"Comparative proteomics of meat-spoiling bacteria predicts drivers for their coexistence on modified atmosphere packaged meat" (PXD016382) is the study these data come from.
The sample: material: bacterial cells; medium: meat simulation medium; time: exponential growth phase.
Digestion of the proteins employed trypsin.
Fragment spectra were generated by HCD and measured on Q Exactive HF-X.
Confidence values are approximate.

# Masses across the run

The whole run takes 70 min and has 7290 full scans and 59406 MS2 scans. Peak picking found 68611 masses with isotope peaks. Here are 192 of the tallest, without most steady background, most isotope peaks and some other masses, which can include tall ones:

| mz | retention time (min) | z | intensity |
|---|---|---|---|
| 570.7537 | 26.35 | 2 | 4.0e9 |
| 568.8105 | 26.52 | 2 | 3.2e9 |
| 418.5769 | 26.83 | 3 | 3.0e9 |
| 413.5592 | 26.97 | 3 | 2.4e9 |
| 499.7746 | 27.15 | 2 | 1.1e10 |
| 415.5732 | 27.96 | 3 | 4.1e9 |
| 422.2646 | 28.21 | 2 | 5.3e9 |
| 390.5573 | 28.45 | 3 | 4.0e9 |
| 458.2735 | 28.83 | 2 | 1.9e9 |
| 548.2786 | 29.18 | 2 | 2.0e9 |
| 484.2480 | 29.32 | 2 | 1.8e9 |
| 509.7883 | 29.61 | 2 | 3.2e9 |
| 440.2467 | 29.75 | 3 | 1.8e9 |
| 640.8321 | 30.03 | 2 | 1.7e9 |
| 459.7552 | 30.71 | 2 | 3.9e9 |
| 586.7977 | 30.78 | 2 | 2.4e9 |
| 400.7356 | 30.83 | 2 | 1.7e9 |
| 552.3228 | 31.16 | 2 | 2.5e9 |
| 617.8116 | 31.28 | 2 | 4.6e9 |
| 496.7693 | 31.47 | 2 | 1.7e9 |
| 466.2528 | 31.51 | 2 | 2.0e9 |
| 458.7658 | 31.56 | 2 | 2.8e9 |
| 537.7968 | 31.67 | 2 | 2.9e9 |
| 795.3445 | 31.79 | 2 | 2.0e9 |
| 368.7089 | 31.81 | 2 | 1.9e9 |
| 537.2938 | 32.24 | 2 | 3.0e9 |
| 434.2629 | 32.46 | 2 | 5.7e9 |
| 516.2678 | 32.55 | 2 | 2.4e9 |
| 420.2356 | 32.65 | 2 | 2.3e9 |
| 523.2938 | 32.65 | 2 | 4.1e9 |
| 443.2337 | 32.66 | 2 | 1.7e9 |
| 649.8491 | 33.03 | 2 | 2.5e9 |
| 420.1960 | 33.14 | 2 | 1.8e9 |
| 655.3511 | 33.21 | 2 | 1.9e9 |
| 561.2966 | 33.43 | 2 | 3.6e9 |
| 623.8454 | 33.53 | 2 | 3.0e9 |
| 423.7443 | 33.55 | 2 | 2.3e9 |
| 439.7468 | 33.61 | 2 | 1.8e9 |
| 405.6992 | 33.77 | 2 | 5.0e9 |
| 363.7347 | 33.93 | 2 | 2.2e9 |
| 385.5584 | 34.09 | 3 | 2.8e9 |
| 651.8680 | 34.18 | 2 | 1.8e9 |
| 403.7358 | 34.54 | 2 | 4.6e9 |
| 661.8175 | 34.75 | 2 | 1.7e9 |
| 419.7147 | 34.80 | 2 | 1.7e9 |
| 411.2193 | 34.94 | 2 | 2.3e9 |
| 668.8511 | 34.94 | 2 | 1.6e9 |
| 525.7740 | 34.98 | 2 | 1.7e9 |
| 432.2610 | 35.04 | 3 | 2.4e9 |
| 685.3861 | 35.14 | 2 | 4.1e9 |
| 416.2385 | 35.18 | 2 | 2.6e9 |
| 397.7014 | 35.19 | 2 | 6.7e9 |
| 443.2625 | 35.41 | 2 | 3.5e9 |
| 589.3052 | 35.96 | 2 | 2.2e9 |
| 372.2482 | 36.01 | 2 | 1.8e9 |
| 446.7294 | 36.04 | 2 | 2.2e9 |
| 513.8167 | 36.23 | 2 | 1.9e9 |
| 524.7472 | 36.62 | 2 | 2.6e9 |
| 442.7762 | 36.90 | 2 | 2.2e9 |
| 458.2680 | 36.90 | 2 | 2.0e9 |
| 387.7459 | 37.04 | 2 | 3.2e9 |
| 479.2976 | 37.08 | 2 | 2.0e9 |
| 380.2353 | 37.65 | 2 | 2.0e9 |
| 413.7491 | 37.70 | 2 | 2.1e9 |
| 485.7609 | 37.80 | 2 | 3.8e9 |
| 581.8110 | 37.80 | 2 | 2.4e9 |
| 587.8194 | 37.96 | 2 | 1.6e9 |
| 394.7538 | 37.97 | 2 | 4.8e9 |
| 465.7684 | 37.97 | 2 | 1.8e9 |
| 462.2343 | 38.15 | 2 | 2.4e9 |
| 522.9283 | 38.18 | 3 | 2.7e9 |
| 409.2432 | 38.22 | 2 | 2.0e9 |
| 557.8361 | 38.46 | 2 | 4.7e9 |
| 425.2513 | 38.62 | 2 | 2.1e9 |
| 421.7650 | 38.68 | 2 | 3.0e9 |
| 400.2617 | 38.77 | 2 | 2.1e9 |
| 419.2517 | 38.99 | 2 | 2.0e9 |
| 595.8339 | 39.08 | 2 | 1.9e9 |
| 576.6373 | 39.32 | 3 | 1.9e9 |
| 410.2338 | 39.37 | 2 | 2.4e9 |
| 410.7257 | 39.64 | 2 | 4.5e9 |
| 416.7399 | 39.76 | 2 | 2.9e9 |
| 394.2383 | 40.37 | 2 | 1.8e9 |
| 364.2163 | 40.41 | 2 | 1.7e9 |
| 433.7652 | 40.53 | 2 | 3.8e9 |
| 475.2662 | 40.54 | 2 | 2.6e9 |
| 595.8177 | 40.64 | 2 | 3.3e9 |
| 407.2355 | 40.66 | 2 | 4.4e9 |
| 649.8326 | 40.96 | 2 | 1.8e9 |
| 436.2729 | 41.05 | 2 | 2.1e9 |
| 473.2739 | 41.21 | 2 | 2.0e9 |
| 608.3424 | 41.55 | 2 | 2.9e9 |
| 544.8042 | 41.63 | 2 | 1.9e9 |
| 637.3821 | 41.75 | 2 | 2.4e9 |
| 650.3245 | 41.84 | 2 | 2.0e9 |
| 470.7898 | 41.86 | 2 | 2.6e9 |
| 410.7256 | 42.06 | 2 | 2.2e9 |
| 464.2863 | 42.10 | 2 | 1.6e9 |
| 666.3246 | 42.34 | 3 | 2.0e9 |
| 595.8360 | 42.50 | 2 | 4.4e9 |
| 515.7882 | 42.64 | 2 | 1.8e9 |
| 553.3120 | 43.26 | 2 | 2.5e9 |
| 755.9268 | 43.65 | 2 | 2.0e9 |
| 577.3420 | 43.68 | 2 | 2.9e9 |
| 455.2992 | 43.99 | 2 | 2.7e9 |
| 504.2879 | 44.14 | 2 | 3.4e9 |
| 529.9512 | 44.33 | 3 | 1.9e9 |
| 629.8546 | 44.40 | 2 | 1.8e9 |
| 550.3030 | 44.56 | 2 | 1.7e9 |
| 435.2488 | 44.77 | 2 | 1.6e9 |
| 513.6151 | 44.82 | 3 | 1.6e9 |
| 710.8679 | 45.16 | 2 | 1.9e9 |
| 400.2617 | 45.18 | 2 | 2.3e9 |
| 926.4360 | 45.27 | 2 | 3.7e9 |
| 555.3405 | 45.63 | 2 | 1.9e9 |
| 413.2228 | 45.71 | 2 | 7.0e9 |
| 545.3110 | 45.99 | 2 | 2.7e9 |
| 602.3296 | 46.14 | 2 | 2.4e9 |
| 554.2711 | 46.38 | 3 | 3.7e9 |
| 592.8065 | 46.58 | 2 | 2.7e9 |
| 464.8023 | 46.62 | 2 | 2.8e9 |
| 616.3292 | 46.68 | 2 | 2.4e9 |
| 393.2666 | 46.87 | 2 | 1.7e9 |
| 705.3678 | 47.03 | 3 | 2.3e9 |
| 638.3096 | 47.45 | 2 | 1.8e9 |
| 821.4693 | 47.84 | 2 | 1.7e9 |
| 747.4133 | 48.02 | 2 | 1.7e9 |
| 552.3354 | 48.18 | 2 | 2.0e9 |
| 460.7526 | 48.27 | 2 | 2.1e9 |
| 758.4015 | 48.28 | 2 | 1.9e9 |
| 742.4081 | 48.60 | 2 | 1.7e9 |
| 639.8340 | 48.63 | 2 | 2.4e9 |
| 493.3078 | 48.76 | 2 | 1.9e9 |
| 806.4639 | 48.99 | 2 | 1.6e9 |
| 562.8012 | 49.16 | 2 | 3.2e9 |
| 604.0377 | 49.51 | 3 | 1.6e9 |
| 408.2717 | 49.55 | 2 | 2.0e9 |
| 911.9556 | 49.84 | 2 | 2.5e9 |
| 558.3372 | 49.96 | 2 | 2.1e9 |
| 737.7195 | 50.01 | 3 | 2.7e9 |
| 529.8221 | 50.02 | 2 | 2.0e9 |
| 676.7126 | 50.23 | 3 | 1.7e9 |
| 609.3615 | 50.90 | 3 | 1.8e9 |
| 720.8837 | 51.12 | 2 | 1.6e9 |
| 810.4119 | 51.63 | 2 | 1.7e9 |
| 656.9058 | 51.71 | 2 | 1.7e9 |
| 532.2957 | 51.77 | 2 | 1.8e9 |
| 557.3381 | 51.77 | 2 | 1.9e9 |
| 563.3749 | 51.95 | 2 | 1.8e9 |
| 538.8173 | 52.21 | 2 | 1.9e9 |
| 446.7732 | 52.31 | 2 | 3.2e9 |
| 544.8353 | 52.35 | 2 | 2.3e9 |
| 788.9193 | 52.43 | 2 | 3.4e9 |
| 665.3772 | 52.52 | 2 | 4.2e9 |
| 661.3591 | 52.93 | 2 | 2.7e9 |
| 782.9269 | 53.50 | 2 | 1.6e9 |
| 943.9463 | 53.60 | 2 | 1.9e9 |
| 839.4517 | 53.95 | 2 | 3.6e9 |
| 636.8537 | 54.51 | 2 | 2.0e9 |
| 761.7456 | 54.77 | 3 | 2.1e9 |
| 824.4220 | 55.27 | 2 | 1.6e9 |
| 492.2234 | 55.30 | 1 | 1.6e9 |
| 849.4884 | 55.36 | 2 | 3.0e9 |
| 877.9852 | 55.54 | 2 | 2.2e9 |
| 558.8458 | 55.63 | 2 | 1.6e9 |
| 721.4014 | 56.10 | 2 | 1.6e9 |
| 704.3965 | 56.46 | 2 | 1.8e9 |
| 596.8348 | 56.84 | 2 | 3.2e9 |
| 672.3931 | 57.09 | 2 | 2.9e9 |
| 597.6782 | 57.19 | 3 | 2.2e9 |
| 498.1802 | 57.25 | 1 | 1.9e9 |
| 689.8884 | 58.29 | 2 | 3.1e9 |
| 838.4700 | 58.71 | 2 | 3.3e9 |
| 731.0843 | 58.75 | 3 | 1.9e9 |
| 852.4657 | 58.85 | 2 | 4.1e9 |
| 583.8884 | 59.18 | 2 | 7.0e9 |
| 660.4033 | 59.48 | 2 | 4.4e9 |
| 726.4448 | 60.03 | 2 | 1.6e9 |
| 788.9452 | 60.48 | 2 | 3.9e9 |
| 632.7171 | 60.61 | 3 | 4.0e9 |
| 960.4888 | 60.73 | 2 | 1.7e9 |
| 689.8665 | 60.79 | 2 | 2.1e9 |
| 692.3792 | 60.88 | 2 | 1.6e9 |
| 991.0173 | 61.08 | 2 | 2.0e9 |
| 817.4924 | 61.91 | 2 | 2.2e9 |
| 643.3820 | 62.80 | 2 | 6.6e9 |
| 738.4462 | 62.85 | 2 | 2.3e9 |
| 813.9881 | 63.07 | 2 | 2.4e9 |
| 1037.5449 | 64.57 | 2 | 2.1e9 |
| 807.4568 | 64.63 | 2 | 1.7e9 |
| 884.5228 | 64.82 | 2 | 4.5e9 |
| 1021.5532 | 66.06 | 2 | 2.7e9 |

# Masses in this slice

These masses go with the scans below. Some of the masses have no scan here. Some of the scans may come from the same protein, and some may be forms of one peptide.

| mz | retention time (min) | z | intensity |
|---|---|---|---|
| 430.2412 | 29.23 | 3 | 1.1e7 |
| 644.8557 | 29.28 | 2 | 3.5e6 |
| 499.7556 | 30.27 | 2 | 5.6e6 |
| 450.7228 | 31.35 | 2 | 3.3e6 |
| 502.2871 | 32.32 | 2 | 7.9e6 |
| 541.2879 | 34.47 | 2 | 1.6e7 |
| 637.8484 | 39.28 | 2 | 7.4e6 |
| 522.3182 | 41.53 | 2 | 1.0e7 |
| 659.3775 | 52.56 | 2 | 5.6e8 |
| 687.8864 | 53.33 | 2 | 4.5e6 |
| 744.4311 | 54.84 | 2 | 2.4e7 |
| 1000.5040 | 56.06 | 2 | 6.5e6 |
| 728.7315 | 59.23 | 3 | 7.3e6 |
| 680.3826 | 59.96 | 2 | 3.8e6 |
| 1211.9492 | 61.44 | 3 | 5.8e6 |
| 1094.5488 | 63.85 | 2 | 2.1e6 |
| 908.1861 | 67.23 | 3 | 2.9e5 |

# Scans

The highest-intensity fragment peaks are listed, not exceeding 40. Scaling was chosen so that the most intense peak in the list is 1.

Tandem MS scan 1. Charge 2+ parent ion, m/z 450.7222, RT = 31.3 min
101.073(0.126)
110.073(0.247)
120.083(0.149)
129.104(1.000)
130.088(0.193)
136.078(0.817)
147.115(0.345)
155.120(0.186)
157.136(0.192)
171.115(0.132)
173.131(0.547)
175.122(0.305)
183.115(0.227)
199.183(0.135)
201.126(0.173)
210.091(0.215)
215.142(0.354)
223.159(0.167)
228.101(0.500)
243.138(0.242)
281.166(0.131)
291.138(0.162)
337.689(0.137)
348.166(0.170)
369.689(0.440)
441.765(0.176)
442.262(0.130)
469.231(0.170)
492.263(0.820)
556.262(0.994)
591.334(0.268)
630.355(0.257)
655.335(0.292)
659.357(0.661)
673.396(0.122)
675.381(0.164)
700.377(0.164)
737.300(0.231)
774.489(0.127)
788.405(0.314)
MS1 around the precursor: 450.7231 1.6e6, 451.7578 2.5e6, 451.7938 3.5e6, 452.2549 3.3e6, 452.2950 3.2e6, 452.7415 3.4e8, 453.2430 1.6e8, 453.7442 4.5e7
Sequence: GSTVSFM(+15.99)R
Confidence: near certain
Explained peaks:
101.073(0.126) [?]
110.073(0.247) [?]
120.083(0.149) [imm(F)]
129.104(1.000) [?]
130.088(0.193) [?]
136.078(0.817) [?]
147.115(0.345) [?]
155.120(0.186) [?]
157.136(0.192) [?]
171.115(0.132) [?]
173.131(0.547) [?]
175.122(0.305) [y(1)]
183.115(0.227) [?]
199.183(0.135) [?]
201.126(0.173) [?]
210.091(0.215) [?]
215.142(0.354) [?]
223.159(0.167) [?]
228.101(0.500) [b(3)-H2O]
243.138(0.242) [?]
281.166(0.131) [?]
291.138(0.162) [?]
337.689(0.137) [?]
348.166(0.170) [?]
369.689(0.440) [y(6)-H2O 2+]
441.765(0.176) [?]
442.262(0.130) [?]
469.231(0.170) [y(3)]
492.263(0.820) [?]
556.262(0.994) [y(4)]
591.334(0.268) [?]
630.355(0.257) [?]
655.335(0.292) [y(5)]
659.357(0.661) [?]
673.396(0.122) [?]
675.381(0.164) [?]
700.377(0.164) [?]
737.300(0.231) [?]
774.489(0.127) [?]
788.405(0.314) [?]

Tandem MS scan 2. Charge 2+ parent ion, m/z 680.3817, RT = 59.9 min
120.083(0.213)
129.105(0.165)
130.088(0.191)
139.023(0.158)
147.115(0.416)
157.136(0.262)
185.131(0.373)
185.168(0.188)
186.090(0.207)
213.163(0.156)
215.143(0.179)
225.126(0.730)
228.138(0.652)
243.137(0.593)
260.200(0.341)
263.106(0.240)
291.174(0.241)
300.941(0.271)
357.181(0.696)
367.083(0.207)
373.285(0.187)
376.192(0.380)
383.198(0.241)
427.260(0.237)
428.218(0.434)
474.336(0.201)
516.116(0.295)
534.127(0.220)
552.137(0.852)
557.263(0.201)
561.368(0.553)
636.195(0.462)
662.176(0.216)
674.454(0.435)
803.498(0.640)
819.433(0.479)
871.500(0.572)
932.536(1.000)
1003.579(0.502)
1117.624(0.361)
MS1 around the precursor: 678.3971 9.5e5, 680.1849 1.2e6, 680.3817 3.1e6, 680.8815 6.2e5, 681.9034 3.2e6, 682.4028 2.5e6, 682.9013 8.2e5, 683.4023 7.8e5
Sequence: (+42.01)-SINAEEISTIIK
Confidence: near certain
Explained peaks:
120.083(0.213) [?]
129.105(0.165) [y(1)-H2O]
130.088(0.191) [y(1)-NH3]
139.023(0.158) [?]
147.115(0.416) [y(1)]
157.136(0.262) [?]
185.131(0.373) [?]
185.168(0.188) [?]
186.090(0.207) [internal-NA]
213.163(0.156) [?]
215.143(0.179) [a(2)]
225.126(0.730) [b(2)-H2O]
228.138(0.652) [internal-IN]
243.137(0.593) [b(2)]
260.200(0.341) [y(2)]
263.106(0.240) [?]
291.174(0.241) [?]
300.941(0.271) [?]
357.181(0.696) [b(3)]
367.083(0.207) [?]
373.285(0.187) [y(3)]
376.192(0.380) [?]
383.198(0.241) [?]
427.260(0.237) [?]
428.218(0.434) [b(4)]
474.336(0.201) [y(4)]
516.116(0.295) [?]
534.127(0.220) [?]
552.137(0.852) [?]
557.263(0.201) [b(5)]
561.368(0.553) [y(5)]
636.195(0.462) [?]
662.176(0.216) [?]
674.454(0.435) [y(6)]
803.498(0.640) [y(7)]
819.433(0.479) [?]
871.500(0.572) [?]
932.536(1.000) [y(8)]
1003.579(0.502) [y(9)]
1117.624(0.361) [y(10)]

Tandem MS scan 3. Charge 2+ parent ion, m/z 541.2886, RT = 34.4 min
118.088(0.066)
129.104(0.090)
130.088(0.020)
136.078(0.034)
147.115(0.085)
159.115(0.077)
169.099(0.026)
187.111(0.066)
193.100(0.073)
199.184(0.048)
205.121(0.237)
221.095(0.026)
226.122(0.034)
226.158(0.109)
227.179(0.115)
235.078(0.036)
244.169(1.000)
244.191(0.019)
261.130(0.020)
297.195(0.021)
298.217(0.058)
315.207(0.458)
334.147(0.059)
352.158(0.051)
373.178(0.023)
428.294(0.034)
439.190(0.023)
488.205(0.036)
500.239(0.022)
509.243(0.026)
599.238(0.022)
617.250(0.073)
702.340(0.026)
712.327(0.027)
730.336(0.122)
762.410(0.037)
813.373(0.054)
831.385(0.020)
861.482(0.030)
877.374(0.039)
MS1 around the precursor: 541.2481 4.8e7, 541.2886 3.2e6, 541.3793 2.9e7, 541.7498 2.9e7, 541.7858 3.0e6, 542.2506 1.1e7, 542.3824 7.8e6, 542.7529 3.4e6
Sequence: GYVDNTVSVK
Confidence: very likely
Explained peaks:
118.088(0.066) [?]
129.104(0.090) [?]
130.088(0.020) [y(1)-NH3]
136.078(0.034) [imm(Y)]
147.115(0.085) [y(1)]
159.115(0.077) [?]
169.099(0.026) [?]
187.111(0.066) [?]
193.100(0.073) [a(2)]
199.184(0.048) [?]
205.121(0.237) [?]
221.095(0.026) [b(2)]
226.122(0.034) [?]
226.158(0.109) [?]
227.179(0.115) [?]
235.078(0.036) [?]
244.169(1.000) [?]
244.191(0.019) [?]
261.130(0.020) [?]
297.195(0.021) [?]
298.217(0.058) [?]
315.207(0.458) [y(3)-H2O]
334.147(0.059) [?]
352.158(0.051) [?]
373.178(0.023) [?]
428.294(0.034) [?]
439.190(0.023) [?]
488.205(0.036) [?]
500.239(0.022) [?]
509.243(0.026) [?]
599.238(0.022) [?]
617.250(0.073) [?]
702.340(0.026) [?]
712.327(0.027) [?]
730.336(0.122) [?]
762.410(0.037) [y(7)]
813.373(0.054) [?]
831.385(0.020) [?]
861.482(0.030) [y(8)]
877.374(0.039) [?]

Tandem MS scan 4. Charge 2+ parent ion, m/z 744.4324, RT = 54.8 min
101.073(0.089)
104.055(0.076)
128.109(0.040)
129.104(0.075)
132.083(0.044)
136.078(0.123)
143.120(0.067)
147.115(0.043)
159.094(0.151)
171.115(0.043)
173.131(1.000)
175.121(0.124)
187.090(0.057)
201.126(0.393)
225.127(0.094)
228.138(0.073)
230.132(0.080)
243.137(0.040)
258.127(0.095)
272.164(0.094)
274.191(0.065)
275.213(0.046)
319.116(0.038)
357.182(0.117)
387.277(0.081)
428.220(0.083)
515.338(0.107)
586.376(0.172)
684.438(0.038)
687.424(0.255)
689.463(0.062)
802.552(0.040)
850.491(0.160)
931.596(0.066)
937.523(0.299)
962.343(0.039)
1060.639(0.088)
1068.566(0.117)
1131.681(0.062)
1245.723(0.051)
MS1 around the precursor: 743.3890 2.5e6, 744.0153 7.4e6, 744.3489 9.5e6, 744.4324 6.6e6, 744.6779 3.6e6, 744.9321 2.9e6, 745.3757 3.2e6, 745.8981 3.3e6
Compared with scan 2, this peptide measures about 128.10 Da heavier. The peaks in common include scan 2's b(2), b(3), b(4) and y(1). Moved by the same mass: scan 2's y(5) to 689.463 (y(6) here), y(6) to 802.552 (y(7) here), y(7) to 931.596 (y(8) here), y(8) to 1060.639 (y(9) here), y(9) to 1131.681 (y(10) here).
Sequence: (+42.01)-SINAEEISTIIKK
Confidence: near certain
Explained peaks:
101.073(0.089) [?]
104.055(0.076) [?]
128.109(0.040) [?]
129.104(0.075) [y(1)-H2O]
132.083(0.044) [?]
136.078(0.123) [?]
143.120(0.067) [?]
147.115(0.043) [y(1)]
159.094(0.151) [?]
171.115(0.043) [?]
173.131(1.000) [?]
175.121(0.124) [?]
187.090(0.057) [?]
201.126(0.393) [?]
225.127(0.094) [b(2)-H2O]
228.138(0.073) [?]
230.132(0.080) [?]
243.137(0.040) [b(2)]
258.127(0.095) [?]
272.164(0.094) [?]
274.191(0.065) [?]
275.213(0.046) [y(2)]
319.116(0.038) [?]
357.182(0.117) [b(3)]
387.277(0.081) [?]
428.220(0.083) [b(4)]
515.338(0.107) [?]
586.376(0.172) [?]
684.438(0.038) [?]
687.424(0.255) [?]
689.463(0.062) [y(6)]
802.552(0.040) [y(7)]
850.491(0.160) [?]
931.596(0.066) [y(8)]
937.523(0.299) [?]
962.343(0.039) [?]
1060.639(0.088) [y(9)]
1068.566(0.117) [?]
1131.681(0.062) [y(10)]
1245.723(0.051) [y(11)]

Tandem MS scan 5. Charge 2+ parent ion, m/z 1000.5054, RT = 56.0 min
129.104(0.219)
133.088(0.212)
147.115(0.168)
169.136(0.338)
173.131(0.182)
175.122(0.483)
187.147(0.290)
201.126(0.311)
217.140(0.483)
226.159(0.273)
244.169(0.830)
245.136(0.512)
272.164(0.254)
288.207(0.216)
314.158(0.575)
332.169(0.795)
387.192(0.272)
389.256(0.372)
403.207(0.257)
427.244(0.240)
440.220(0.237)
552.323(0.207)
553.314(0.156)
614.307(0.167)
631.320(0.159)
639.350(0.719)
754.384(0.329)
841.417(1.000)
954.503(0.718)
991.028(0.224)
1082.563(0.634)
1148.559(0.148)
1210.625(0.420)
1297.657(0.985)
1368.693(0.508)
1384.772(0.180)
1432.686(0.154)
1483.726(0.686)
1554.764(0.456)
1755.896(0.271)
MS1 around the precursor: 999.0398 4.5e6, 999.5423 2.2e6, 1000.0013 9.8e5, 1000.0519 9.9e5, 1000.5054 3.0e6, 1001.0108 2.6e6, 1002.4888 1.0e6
Sequence: LMSLADASQQLSDSYTLR via the M+1 peak
Confidence: near certain
Explained peaks:
129.104(0.219) [?]
133.088(0.212) [?]
147.115(0.168) [?]
169.136(0.338) [?]
173.131(0.182) [internal-SL-CO]
175.122(0.483) [y(1)]
187.147(0.290) [?]
201.126(0.311) [internal-SL]
217.140(0.483) [a(2)]
226.159(0.273) [?]
244.169(0.830) [?]
245.136(0.512) [b(2)]
272.164(0.254) [internal-SLA]
288.207(0.216) [y(2)]
314.158(0.575) [b(3)-H2O]
332.169(0.795) [b(3)]
387.192(0.272) [internal-SLAD]
389.256(0.372) [y(3)]
403.207(0.257) [internal-MSLA]
427.244(0.240) [b(4)-H2O]
440.220(0.237) [?]
552.323(0.207) [y(4)]
553.314(0.156) [?]
614.307(0.167) [?]
631.320(0.159) [b(6)]
639.350(0.719) [y(5)]
754.384(0.329) [y(6)]
841.417(1.000) [y(7)]
954.503(0.718) [y(8)]
991.028(0.224) [?]
1082.563(0.634) [y(9)]
1148.559(0.148) [?]
1210.625(0.420) [y(10)]
1297.657(0.985) [y(11)]
1368.693(0.508) [y(12)]
1384.772(0.180) [?]
1432.686(0.154) [?]
1483.726(0.686) [y(13)]
1554.764(0.456) [y(14)]
1755.896(0.271) [?]

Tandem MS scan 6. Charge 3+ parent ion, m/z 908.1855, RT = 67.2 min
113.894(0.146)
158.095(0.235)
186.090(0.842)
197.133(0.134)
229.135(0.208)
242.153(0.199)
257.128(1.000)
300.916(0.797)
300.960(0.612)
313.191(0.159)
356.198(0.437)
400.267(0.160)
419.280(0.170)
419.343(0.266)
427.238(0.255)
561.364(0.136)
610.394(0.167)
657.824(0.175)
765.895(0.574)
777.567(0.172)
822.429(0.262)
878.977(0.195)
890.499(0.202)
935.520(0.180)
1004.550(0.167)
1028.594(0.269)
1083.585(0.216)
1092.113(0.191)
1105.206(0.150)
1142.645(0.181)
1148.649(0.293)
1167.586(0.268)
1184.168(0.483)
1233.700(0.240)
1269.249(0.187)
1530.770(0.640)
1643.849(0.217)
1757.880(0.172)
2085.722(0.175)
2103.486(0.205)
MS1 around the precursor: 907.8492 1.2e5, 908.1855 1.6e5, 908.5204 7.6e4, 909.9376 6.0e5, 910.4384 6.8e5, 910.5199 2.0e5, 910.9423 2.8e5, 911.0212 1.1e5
Sequence: NAAVAIQ(+0.98)ALLLLPEHYSNITEATIR
Confidence: very likely
Explained peaks:
113.894(0.146) [?]
158.095(0.235) [a(2)]
186.090(0.842) [b(2)]
197.133(0.134) [?]
229.135(0.208) [a(3)]
242.153(0.199) [internal-AAV]
257.128(1.000) [b(3)]
300.916(0.797) [?]
300.960(0.612) [?]
313.191(0.159) [internal-AAVA]
356.198(0.437) [b(4)]
400.267(0.160) [?]
419.280(0.170) [?]
419.343(0.266) [?]
427.238(0.255) [b(5)]
561.364(0.136) [?]
610.394(0.167) [?]
657.824(0.175) [?]
765.895(0.574) [y(13) 2+]
777.567(0.172) [?]
822.429(0.262) [y(14) 2+]
878.977(0.195) [y(15) 2+]
890.499(0.202) [?]
935.520(0.180) [y(16) 2+]
1004.550(0.167) [y(9)]
1028.594(0.269) [?]
1083.585(0.216) [y(19)-NH3 2+]
1092.113(0.191) [y(19) 2+]
1105.206(0.150) [?]
1142.645(0.181) [?]
1148.649(0.293) [y(20) 2+]
1167.586(0.268) [?]
1184.168(0.483) [y(21) 2+]
1233.700(0.240) [y(22) 2+]
1269.249(0.187) [?]
1530.770(0.640) [y(13)]
1643.849(0.217) [y(14)]
1757.880(0.172) [?]
2085.722(0.175) [?]
2103.486(0.205) [?]

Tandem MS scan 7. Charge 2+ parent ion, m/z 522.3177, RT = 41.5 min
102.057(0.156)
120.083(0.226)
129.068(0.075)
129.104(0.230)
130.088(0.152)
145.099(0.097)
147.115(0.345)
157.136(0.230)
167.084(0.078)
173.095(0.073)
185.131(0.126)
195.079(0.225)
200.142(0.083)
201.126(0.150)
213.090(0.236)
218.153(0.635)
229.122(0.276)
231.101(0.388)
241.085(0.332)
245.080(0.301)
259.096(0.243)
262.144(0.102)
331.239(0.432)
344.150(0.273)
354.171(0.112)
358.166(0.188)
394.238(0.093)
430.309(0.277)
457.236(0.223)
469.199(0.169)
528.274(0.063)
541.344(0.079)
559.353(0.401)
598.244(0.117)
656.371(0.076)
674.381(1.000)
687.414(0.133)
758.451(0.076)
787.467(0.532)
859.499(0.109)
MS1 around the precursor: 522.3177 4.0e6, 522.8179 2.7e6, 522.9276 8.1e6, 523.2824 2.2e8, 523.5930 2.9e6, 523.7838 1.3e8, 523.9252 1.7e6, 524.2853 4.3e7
Sequence: ALTAAELQVK
Confidence: very likely
Explained peaks:
102.057(0.156) [imm(E)]
120.083(0.226) [?]
129.068(0.075) [?]
129.104(0.230) [y(1)-H2O]
130.088(0.152) [y(1)-NH3]
145.099(0.097) [?]
147.115(0.345) [y(1)]
157.136(0.230) [a(2)]
167.084(0.078) [?]
173.095(0.073) [?]
185.131(0.126) [b(2)]
195.079(0.225) [?]
200.142(0.083) [?]
201.126(0.150) [?]
213.090(0.236) [?]
218.153(0.635) [?]
229.122(0.276) [?]
231.101(0.388) [?]
241.085(0.332) [?]
245.080(0.301) [?]
259.096(0.243) [?]
262.144(0.102) [?]
331.239(0.432) [?]
344.150(0.273) [?]
354.171(0.112) [?]
358.166(0.188) [?]
394.238(0.093) [?]
430.309(0.277) [?]
457.236(0.223) [?]
469.199(0.169) [?]
528.274(0.063) [?]
541.344(0.079) [?]
559.353(0.401) [?]
598.244(0.117) [?]
656.371(0.076) [?]
674.381(1.000) [?]
687.414(0.133) [y(6)]
758.451(0.076) [y(7)]
787.467(0.532) [?]
859.499(0.109) [y(8)]
Probable second peptide in the scan: EELDEVIAK [z=2] - 218.153 y(2), 259.096 b(2), 331.239 y(3), 430.309 y(4), 559.353 y(5), 674.381 y(6), 787.467 y(7)

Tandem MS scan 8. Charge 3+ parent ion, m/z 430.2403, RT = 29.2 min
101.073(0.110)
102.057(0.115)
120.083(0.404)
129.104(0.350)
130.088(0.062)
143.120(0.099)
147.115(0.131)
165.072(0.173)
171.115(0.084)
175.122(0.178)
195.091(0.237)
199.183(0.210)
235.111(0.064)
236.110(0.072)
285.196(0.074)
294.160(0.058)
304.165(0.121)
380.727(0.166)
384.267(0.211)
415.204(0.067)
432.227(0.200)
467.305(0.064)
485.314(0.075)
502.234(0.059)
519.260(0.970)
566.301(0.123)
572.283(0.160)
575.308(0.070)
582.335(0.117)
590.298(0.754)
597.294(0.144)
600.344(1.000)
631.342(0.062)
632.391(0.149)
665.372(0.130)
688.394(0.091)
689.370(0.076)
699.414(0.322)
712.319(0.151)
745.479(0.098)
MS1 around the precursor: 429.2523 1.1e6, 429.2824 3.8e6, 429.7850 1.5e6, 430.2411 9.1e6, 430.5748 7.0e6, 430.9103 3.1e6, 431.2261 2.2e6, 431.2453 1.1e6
Sequence: KGVVTDVASQER
Confidence: near certain
Explained peaks:
101.073(0.110) [imm(Q)]
102.057(0.115) [imm(E)]
120.083(0.404) [?]
129.104(0.350) [?]
130.088(0.062) [?]
143.120(0.099) [internal-VA-CO]
147.115(0.131) [?]
165.072(0.173) [?]
171.115(0.084) [internal-VA]
175.122(0.178) [y(1)]
195.091(0.237) [?]
199.183(0.210) [?]
235.111(0.064) [?]
236.110(0.072) [?]
285.196(0.074) [b(3)]
294.160(0.058) [?]
304.165(0.121) [y(2)]
380.727(0.166) [?]
384.267(0.211) [b(4)]
415.204(0.067) [y(3)-NH3]
432.227(0.200) [y(3)]
467.305(0.064) [b(5)-H2O]
485.314(0.075) [b(5)]
502.234(0.059) [y(4)-NH3]
519.260(0.970) [y(4)]
566.301(0.123) [?]
572.283(0.160) [y(5)-H2O]
575.308(0.070) [?]
582.335(0.117) [b(6)-H2O]
590.298(0.754) [y(5)]
597.294(0.144) [?]
600.344(1.000) [b(6)]
631.342(0.062) [?]
632.391(0.149) [?]
665.372(0.130) [?]
688.394(0.091) [?]
689.370(0.076) [y(6)]
699.414(0.322) [b(7)]
712.319(0.151) [?]
745.479(0.098) [?]

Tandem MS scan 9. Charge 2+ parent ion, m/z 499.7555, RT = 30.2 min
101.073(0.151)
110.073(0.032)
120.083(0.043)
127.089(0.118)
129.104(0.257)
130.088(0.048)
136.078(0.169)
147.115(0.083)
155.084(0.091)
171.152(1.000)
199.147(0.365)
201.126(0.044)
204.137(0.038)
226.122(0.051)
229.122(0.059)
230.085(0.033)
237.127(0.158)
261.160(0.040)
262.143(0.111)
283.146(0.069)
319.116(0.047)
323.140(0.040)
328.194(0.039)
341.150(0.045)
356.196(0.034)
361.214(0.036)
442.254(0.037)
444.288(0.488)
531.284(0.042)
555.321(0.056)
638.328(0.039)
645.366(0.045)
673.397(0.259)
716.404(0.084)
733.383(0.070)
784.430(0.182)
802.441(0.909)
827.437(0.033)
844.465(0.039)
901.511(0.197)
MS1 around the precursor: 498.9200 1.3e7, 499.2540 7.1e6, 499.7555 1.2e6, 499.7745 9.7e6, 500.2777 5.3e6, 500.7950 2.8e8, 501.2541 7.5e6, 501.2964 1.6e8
Sequence: TYNELTEK via the M+1 peak
Confidence: long shot
Explained peaks:
101.073(0.151) [?]
110.073(0.032) [?]
120.083(0.043) [?]
127.089(0.118) [?]
129.104(0.257) [?]
130.088(0.048) [y(1)-NH3]
136.078(0.169) [imm(Y)]
147.115(0.083) [y(1)]
155.084(0.091) [?]
171.152(1.000) [?]
199.147(0.365) [?]
201.126(0.044) [?]
204.137(0.038) [?]
226.122(0.051) [?]
229.122(0.059) [?]
230.085(0.033) [?]
237.127(0.158) [a(2)]
261.160(0.040) [?]
262.143(0.111) [?]
283.146(0.069) [?]
319.116(0.047) [?]
323.140(0.040) [?]
328.194(0.039) [?]
341.150(0.045) [?]
356.196(0.034) [?]
361.214(0.036) [?]
442.254(0.037) [?]
444.288(0.488) [?]
531.284(0.042) [?]
555.321(0.056) [?]
638.328(0.039) [?]
645.366(0.045) [?]
673.397(0.259) [?]
716.404(0.084) [?]
733.383(0.070) [y(6)]
784.430(0.182) [?]
802.441(0.909) [?]
827.437(0.033) [?]
844.465(0.039) [?]
901.511(0.197) [?]

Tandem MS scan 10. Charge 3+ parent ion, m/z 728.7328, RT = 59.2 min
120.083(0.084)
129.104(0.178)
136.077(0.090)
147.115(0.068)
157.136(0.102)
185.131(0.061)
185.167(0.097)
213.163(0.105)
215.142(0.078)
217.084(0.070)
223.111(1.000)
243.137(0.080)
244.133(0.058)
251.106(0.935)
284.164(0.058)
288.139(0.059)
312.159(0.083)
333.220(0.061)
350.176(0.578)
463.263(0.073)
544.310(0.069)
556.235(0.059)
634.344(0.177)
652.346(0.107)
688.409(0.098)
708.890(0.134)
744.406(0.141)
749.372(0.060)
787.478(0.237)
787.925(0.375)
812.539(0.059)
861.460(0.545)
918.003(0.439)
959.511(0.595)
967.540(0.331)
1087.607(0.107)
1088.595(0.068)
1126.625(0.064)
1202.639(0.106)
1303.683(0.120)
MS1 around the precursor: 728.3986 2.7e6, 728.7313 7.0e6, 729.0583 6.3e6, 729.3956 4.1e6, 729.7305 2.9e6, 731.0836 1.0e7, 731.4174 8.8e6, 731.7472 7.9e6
Sequence: SYVLFSALTDKPIDQMISR
Confidence: very likely
Explained peaks:
120.083(0.084) [imm(F)]
129.104(0.178) [?]
136.077(0.090) [imm(Y)]
147.115(0.068) [?]
157.136(0.102) [internal-AL-CO]
185.131(0.061) [internal-AL]
185.167(0.097) [internal-VL-CO]
213.163(0.105) [internal-VL]
215.142(0.078) [internal-LT]
217.084(0.070) [internal-TD]
223.111(1.000) [a(2)]
243.137(0.080) [?]
244.133(0.058) [internal-DK]
251.106(0.935) [b(2)]
284.164(0.058) [?]
288.139(0.059) [?]
312.159(0.083) [?]
333.220(0.061) [?]
350.176(0.578) [b(3)]
463.263(0.073) [b(4)]
544.310(0.069) [y(9) 2+]
556.235(0.059) [?]
634.344(0.177) [y(5)]
652.346(0.107) [y(11) 2+]
688.409(0.098) [?]
708.890(0.134) [y(12) 2+]
744.406(0.141) [y(13) 2+]
749.372(0.060) [y(6)]
787.478(0.237) [?]
787.925(0.375) [y(14) 2+]
812.539(0.059) [?]
861.460(0.545) [y(15) 2+]
918.003(0.439) [y(16) 2+]
959.511(0.595) [y(8)]
967.540(0.331) [y(17) 2+]
1087.607(0.107) [y(9)]
1088.595(0.068) [?]
1126.625(0.064) [?]
1202.639(0.106) [y(10)]
1303.683(0.120) [y(11)]

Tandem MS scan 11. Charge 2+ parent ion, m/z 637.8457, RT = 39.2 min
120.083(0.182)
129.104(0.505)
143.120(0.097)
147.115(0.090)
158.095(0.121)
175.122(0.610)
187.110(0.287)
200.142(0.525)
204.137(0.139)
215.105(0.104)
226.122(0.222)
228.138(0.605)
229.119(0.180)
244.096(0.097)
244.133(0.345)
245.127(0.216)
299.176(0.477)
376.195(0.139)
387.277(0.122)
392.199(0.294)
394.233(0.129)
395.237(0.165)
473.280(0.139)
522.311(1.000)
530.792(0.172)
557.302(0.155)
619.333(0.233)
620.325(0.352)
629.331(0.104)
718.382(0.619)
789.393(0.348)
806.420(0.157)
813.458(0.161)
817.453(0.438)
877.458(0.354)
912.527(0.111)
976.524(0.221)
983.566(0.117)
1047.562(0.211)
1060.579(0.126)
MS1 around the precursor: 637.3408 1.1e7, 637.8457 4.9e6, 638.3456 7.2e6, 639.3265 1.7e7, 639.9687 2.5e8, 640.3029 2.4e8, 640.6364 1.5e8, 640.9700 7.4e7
Sequence: DVDKVSEDVLR
Confidence: very likely
Explained peaks:
120.083(0.182) [?]
129.104(0.505) [?]
143.120(0.097) [?]
147.115(0.090) [?]
158.095(0.121) [y(1)-NH3]
175.122(0.610) [y(1)]
187.110(0.287) [a(2)]
200.142(0.525) [?]
204.137(0.139) [?]
215.105(0.104) [b(2)]
226.122(0.222) [?]
228.138(0.605) [?]
229.119(0.180) [?]
244.096(0.097) [?]
244.133(0.345) [?]
245.127(0.216) [?]
299.176(0.477) [?]
376.195(0.139) [?]
387.277(0.122) [y(3)]
392.199(0.294) [?]
394.233(0.129) [?]
395.237(0.165) [?]
473.280(0.139) [y(8) 2+]
522.311(1.000) [?]
530.792(0.172) [y(9) 2+]
557.302(0.155) [b(5)]
619.333(0.233) [?]
620.325(0.352) [?]
629.331(0.104) [parent-NH3 2+]
718.382(0.619) [y(6)]
789.393(0.348) [?]
806.420(0.157) [?]
813.458(0.161) [?]
817.453(0.438) [y(7)]
877.458(0.354) [?]
912.527(0.111) [?]
976.524(0.221) [?]
983.566(0.117) [?]
1047.562(0.211) [?]
1060.579(0.126) [y(9)]
Probable second peptide in the scan: NLAVASTM(+15.99)GPGLK [z=2] - 147.115 y(1), 228.138 b(2), 299.176 b(3), 806.420 y(8), 877.458 y(9), 976.524 y(10), 1047.562 y(11)

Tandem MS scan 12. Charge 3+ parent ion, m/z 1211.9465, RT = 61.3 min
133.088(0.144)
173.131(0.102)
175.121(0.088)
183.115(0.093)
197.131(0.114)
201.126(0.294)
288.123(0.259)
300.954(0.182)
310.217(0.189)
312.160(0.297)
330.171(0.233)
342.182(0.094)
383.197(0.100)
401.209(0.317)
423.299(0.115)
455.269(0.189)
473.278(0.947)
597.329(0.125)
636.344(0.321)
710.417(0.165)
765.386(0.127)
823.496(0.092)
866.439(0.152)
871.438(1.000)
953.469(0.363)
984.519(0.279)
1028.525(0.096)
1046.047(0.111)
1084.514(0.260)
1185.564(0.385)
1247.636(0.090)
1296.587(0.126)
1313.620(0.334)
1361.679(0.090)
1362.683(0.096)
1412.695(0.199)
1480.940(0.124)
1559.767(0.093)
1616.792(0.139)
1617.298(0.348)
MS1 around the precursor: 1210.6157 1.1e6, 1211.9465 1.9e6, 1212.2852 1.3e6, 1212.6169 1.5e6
Sequence: LSEAPVLIIDGAHNNEGIETFVQTMSTEYPTQK via the M+1 peak
Confidence: very likely
Explained peaks:
133.088(0.144) [?]
173.131(0.102) [a(2)]
175.121(0.088) [?]
183.115(0.093) [b(2)-H2O]
197.131(0.114) [internal-PV]
201.126(0.294) [b(2)]
288.123(0.259) [internal-SEA]
300.954(0.182) [?]
310.217(0.189) [internal-PVL]
312.160(0.297) [b(3)-H2O]
330.171(0.233) [b(3)]
342.182(0.094) [?]
383.197(0.100) [y(6) 2+]
401.209(0.317) [b(4)]
423.299(0.115) [internal-PVLI]
455.269(0.189) [y(4)-H2O]
473.278(0.947) [y(4)]
597.329(0.125) [b(6)]
636.344(0.321) [y(5)]
710.417(0.165) [b(7)]
765.386(0.127) [y(6)]
823.496(0.092) [b(8)]
866.439(0.152) [y(7)]
871.438(1.000) [?]
953.469(0.363) [y(8)]
984.519(0.279) [?]
1028.525(0.096) [b(20)-H2O 2+]
1046.047(0.111) [?]
1084.514(0.260) [y(9)]
1185.564(0.385) [y(10)]
1247.636(0.090) [?]
1296.587(0.126) [y(11)-NH3]
1313.620(0.334) [y(11)]
1361.679(0.090) [?]
1362.683(0.096) [?]
1412.695(0.199) [y(12)]
1480.940(0.124) [?]
1559.767(0.093) [y(13)]
1616.792(0.139) [?]
1617.298(0.348) [?]

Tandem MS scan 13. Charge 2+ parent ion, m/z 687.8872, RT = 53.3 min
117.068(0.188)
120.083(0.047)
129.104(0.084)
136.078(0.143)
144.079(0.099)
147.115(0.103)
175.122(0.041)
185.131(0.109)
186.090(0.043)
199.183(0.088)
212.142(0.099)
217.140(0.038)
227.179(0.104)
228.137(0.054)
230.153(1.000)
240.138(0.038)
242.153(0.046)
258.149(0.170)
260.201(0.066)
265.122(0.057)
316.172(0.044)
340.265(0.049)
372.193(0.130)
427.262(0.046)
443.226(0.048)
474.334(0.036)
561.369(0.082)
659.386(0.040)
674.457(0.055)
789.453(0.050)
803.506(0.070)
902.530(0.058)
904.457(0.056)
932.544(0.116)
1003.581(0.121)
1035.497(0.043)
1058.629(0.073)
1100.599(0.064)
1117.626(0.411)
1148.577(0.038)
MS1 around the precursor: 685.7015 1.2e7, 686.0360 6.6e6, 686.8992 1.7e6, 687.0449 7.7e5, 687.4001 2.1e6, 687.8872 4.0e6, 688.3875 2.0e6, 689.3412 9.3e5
Against scan 2, this peptide measures about 15.01 Da heavier. Recurring here: scan 2's y(2), y(4), y(5), y(6), y(7), y(8), y(9) and y(10). Moved by the same mass: that scan's b(2) to 258.149, b(3) to 372.193.
Sequence: (+57.02)-SINAEEISTIIK
Confidence: toss-up
Explained peaks:
117.068(0.188) [a(1)]
120.083(0.047) [?]
129.104(0.084) [y(1)-H2O]
136.078(0.143) [?]
144.079(0.099) [?]
147.115(0.103) [y(1)]
175.122(0.041) [?]
185.131(0.109) [?]
186.090(0.043) [internal-NA]
199.183(0.088) [internal-II-CO]
212.142(0.099) [?]
217.140(0.038) [?]
227.179(0.104) [internal-II]
228.137(0.054) [internal-IN]
230.153(1.000) [a(2)]
240.138(0.038) [b(2)-H2O]
242.153(0.046) [?]
258.149(0.170) [b(2)]
260.201(0.066) [y(2)]
265.122(0.057) [?]
316.172(0.044) [?]
340.265(0.049) [?]
372.193(0.130) [b(3)]
427.262(0.046) [?]
443.226(0.048) [?]
474.334(0.036) [y(4)]
561.369(0.082) [y(5)]
659.386(0.040) [?]
674.457(0.055) [y(6)]
789.453(0.050) [?]
803.506(0.070) [y(7)]
902.530(0.058) [?]
904.457(0.056) [?]
932.544(0.116) [y(8)]
1003.581(0.121) [y(9)]
1035.497(0.043) [?]
1058.629(0.073) [?]
1100.599(0.064) [y(10)-NH3]
1117.626(0.411) [y(10)]
1148.577(0.038) [?]

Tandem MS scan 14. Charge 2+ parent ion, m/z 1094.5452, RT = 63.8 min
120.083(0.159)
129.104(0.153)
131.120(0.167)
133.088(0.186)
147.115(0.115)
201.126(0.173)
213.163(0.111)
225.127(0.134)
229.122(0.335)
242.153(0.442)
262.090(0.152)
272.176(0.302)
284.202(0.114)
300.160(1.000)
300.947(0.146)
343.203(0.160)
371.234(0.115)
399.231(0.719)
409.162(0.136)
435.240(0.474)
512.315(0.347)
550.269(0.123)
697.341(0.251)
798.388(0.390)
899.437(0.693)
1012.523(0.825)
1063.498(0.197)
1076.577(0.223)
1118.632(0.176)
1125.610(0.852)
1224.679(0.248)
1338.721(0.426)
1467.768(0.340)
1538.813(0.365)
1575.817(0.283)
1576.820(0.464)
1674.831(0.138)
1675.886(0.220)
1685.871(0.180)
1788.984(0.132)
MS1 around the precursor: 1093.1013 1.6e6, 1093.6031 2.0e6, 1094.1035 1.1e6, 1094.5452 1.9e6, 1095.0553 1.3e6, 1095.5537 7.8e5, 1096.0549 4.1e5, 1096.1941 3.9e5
Sequence: LQTC(+57.02)FAENVILTTFDYPR
Confidence: very likely
Explained peaks:
120.083(0.159) [imm(F)]
129.104(0.153) [?]
131.120(0.167) [?]
133.088(0.186) [?]
147.115(0.115) [?]
201.126(0.173) [?]
213.163(0.111) [internal-VI]
225.127(0.134) [b(2)-NH3]
229.122(0.335) [?]
242.153(0.442) [b(2)]
262.090(0.152) [internal-TC(+57.02)]
272.176(0.302) [y(2)]
284.202(0.114) [?]
300.160(1.000) [?]
300.947(0.146) [?]
343.203(0.160) [b(3)]
371.234(0.115) [?]
399.231(0.719) [?]
409.162(0.136) [internal-TC(+57.02)F]
435.240(0.474) [y(3)]
512.315(0.347) [?]
550.269(0.123) [y(4)]
697.341(0.251) [y(5)]
798.388(0.390) [y(6)]
899.437(0.693) [y(7)]
1012.523(0.825) [y(8)]
1063.498(0.197) [b(9)]
1076.577(0.223) [?]
1118.632(0.176) [?]
1125.610(0.852) [y(9)]
1224.679(0.248) [y(10)]
1338.721(0.426) [y(11)]
1467.768(0.340) [y(12)]
1538.813(0.365) [y(13)]
1575.817(0.283) [?]
1576.820(0.464) [?]
1674.831(0.138) [?]
1675.886(0.220) [?]
1685.871(0.180) [y(14)]
1788.984(0.132) [?]

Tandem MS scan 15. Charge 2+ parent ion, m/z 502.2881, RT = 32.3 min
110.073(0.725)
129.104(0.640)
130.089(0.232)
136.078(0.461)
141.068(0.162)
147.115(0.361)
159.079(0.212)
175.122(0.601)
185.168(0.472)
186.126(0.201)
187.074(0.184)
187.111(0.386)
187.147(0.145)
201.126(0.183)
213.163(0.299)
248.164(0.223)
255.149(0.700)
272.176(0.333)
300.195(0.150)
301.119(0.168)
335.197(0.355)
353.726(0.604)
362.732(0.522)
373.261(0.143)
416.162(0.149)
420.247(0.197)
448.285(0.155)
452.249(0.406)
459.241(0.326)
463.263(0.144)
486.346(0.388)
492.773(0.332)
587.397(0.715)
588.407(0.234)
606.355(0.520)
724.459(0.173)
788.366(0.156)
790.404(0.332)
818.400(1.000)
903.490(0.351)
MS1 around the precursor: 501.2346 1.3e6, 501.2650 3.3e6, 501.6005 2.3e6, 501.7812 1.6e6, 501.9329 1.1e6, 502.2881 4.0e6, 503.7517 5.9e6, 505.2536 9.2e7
Sequence: unidentified

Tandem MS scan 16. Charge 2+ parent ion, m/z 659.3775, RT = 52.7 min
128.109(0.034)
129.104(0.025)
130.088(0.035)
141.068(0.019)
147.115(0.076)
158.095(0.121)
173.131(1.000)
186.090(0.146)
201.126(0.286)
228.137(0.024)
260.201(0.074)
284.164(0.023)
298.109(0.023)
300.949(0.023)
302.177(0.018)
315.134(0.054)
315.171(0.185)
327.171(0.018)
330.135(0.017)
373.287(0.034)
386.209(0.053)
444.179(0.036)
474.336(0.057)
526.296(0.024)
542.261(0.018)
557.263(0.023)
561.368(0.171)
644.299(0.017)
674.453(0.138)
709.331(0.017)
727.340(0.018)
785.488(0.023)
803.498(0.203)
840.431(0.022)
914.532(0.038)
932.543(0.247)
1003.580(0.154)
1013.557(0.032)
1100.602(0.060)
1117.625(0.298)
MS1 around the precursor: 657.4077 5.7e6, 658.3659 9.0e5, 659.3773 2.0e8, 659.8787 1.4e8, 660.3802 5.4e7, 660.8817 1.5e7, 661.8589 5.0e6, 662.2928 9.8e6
Relative to scan 2, the neutral mass is about 42.01 Da lighter. Recurring here: that scan's y(3), y(4), y(5), y(6), y(7), y(8), y(9) and y(10). Shifted by that mass: that scan's b(2) to 201.126, b(3) to 315.171, b(4) to 386.209.
Sequence: SINAEEISTIIK
Confidence: near certain
Explained peaks:
128.109(0.034) [?]
129.104(0.025) [y(1)-H2O]
130.088(0.035) [y(1)-NH3]
141.068(0.019) [?]
147.115(0.076) [y(1)]
158.095(0.121) [internal-NA-CO]
173.131(1.000) [a(2)]
186.090(0.146) [internal-NA]
201.126(0.286) [b(2)]
228.137(0.024) [internal-IN]
260.201(0.074) [y(2)]
284.164(0.023) [internal-IST-H2O]
298.109(0.023) [?]
300.949(0.023) [?]
302.177(0.018) [internal-IST]
315.134(0.054) [internal-NAE]
315.171(0.185) [b(3)]
327.171(0.018) [?]
330.135(0.017) [internal-AEE]
373.287(0.034) [y(3)]
386.209(0.053) [b(4)]
444.179(0.036) [internal-NAEE]
474.336(0.057) [y(4)]
526.296(0.024) [?]
542.261(0.018) [?]
557.263(0.023) [?]
561.368(0.171) [y(5)]
644.299(0.017) [b(6)]
674.453(0.138) [y(6)]
709.331(0.017) [?]
727.340(0.018) [?]
785.488(0.023) [y(7)-H2O]
803.498(0.203) [y(7)]
840.431(0.022) [?]
914.532(0.038) [y(8)-H2O]
932.543(0.247) [y(8)]
1003.580(0.154) [y(9)]
1013.557(0.032) [?]
1100.602(0.060) [y(10)-NH3]
1117.625(0.298) [y(10)]

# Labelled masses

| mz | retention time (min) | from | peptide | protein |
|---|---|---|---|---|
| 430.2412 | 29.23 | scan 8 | KGVVTDVASQER | Uncharacterized protein (A0A2X0Q685) |
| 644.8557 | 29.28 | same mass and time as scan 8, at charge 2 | KGVVTDVASQER | Uncharacterized protein (A0A2X0Q685) |
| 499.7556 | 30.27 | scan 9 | TYNELTEK via the M+1 peak (only a guess) | Uncharacterized protein (A0A2X0Q685), if the peptide is right |
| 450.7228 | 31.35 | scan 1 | GSTVSFM(+15.99)R | folC |
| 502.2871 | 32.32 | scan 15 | unknown | - |
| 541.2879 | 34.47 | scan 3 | GYVDNTVSVK | Uncharacterized protein (A0A2X0Q685) |
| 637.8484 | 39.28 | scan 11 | DVDKVSEDVLR | Uncharacterized protein (A0A2X0Q685) |
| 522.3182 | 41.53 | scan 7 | ALTAAELQVK | folC |
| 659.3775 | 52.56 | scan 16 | SINAEEISTIIK | atpA |
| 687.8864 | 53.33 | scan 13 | (+57.02)-SINAEEISTIIK (uncertain) | atpA, if the peptide is right |
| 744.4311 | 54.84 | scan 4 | (+42.01)-SINAEEISTIIKK | atpA |
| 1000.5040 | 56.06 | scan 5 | LMSLADASQQLSDSYTLR via the M+1 peak | Uncharacterized protein (A0A2X0Q685) |
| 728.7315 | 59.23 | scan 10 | SYVLFSALTDKPIDQMISR | folC |
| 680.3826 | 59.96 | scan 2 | (+42.01)-SINAEEISTIIK | atpA |
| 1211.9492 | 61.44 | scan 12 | LSEAPVLIIDGAHNNEGIETFVQTMSTEYPTQK via the M+1 peak | - |
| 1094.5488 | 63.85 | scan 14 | LQTC(+57.02)FAENVILTTFDYPR | folC |
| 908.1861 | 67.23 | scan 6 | NAAVAIQ(+0.98)ALLLLPEHYSNITEATIR | folC |

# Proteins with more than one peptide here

- Scans 1, 6, 7, 10 and 14: 5 peptides of Dihydrofolate synthase/folylpolyglutamate synthase (folC, A0A2X0R2X6). These scans cover residues 53-60, 262-286 and 334-380 of its 435 residues.
- Scans 2, 4 and 16: 2 peptides of ATP synthase subunit alpha (atpA, A0A1D2K0N9). These scans cover residues 2-14 of its 503 residues. Scan 13 may belong here too.
- Scans 3, 5, 8 and 11: 4 peptides of Uncharacterized protein (BTBSAS_10002, A0A2X0Q685). These scans cover residues 52-61, 66-76, 102-113 and 134-151 of its 204 residues. Scan 9 may belong here too.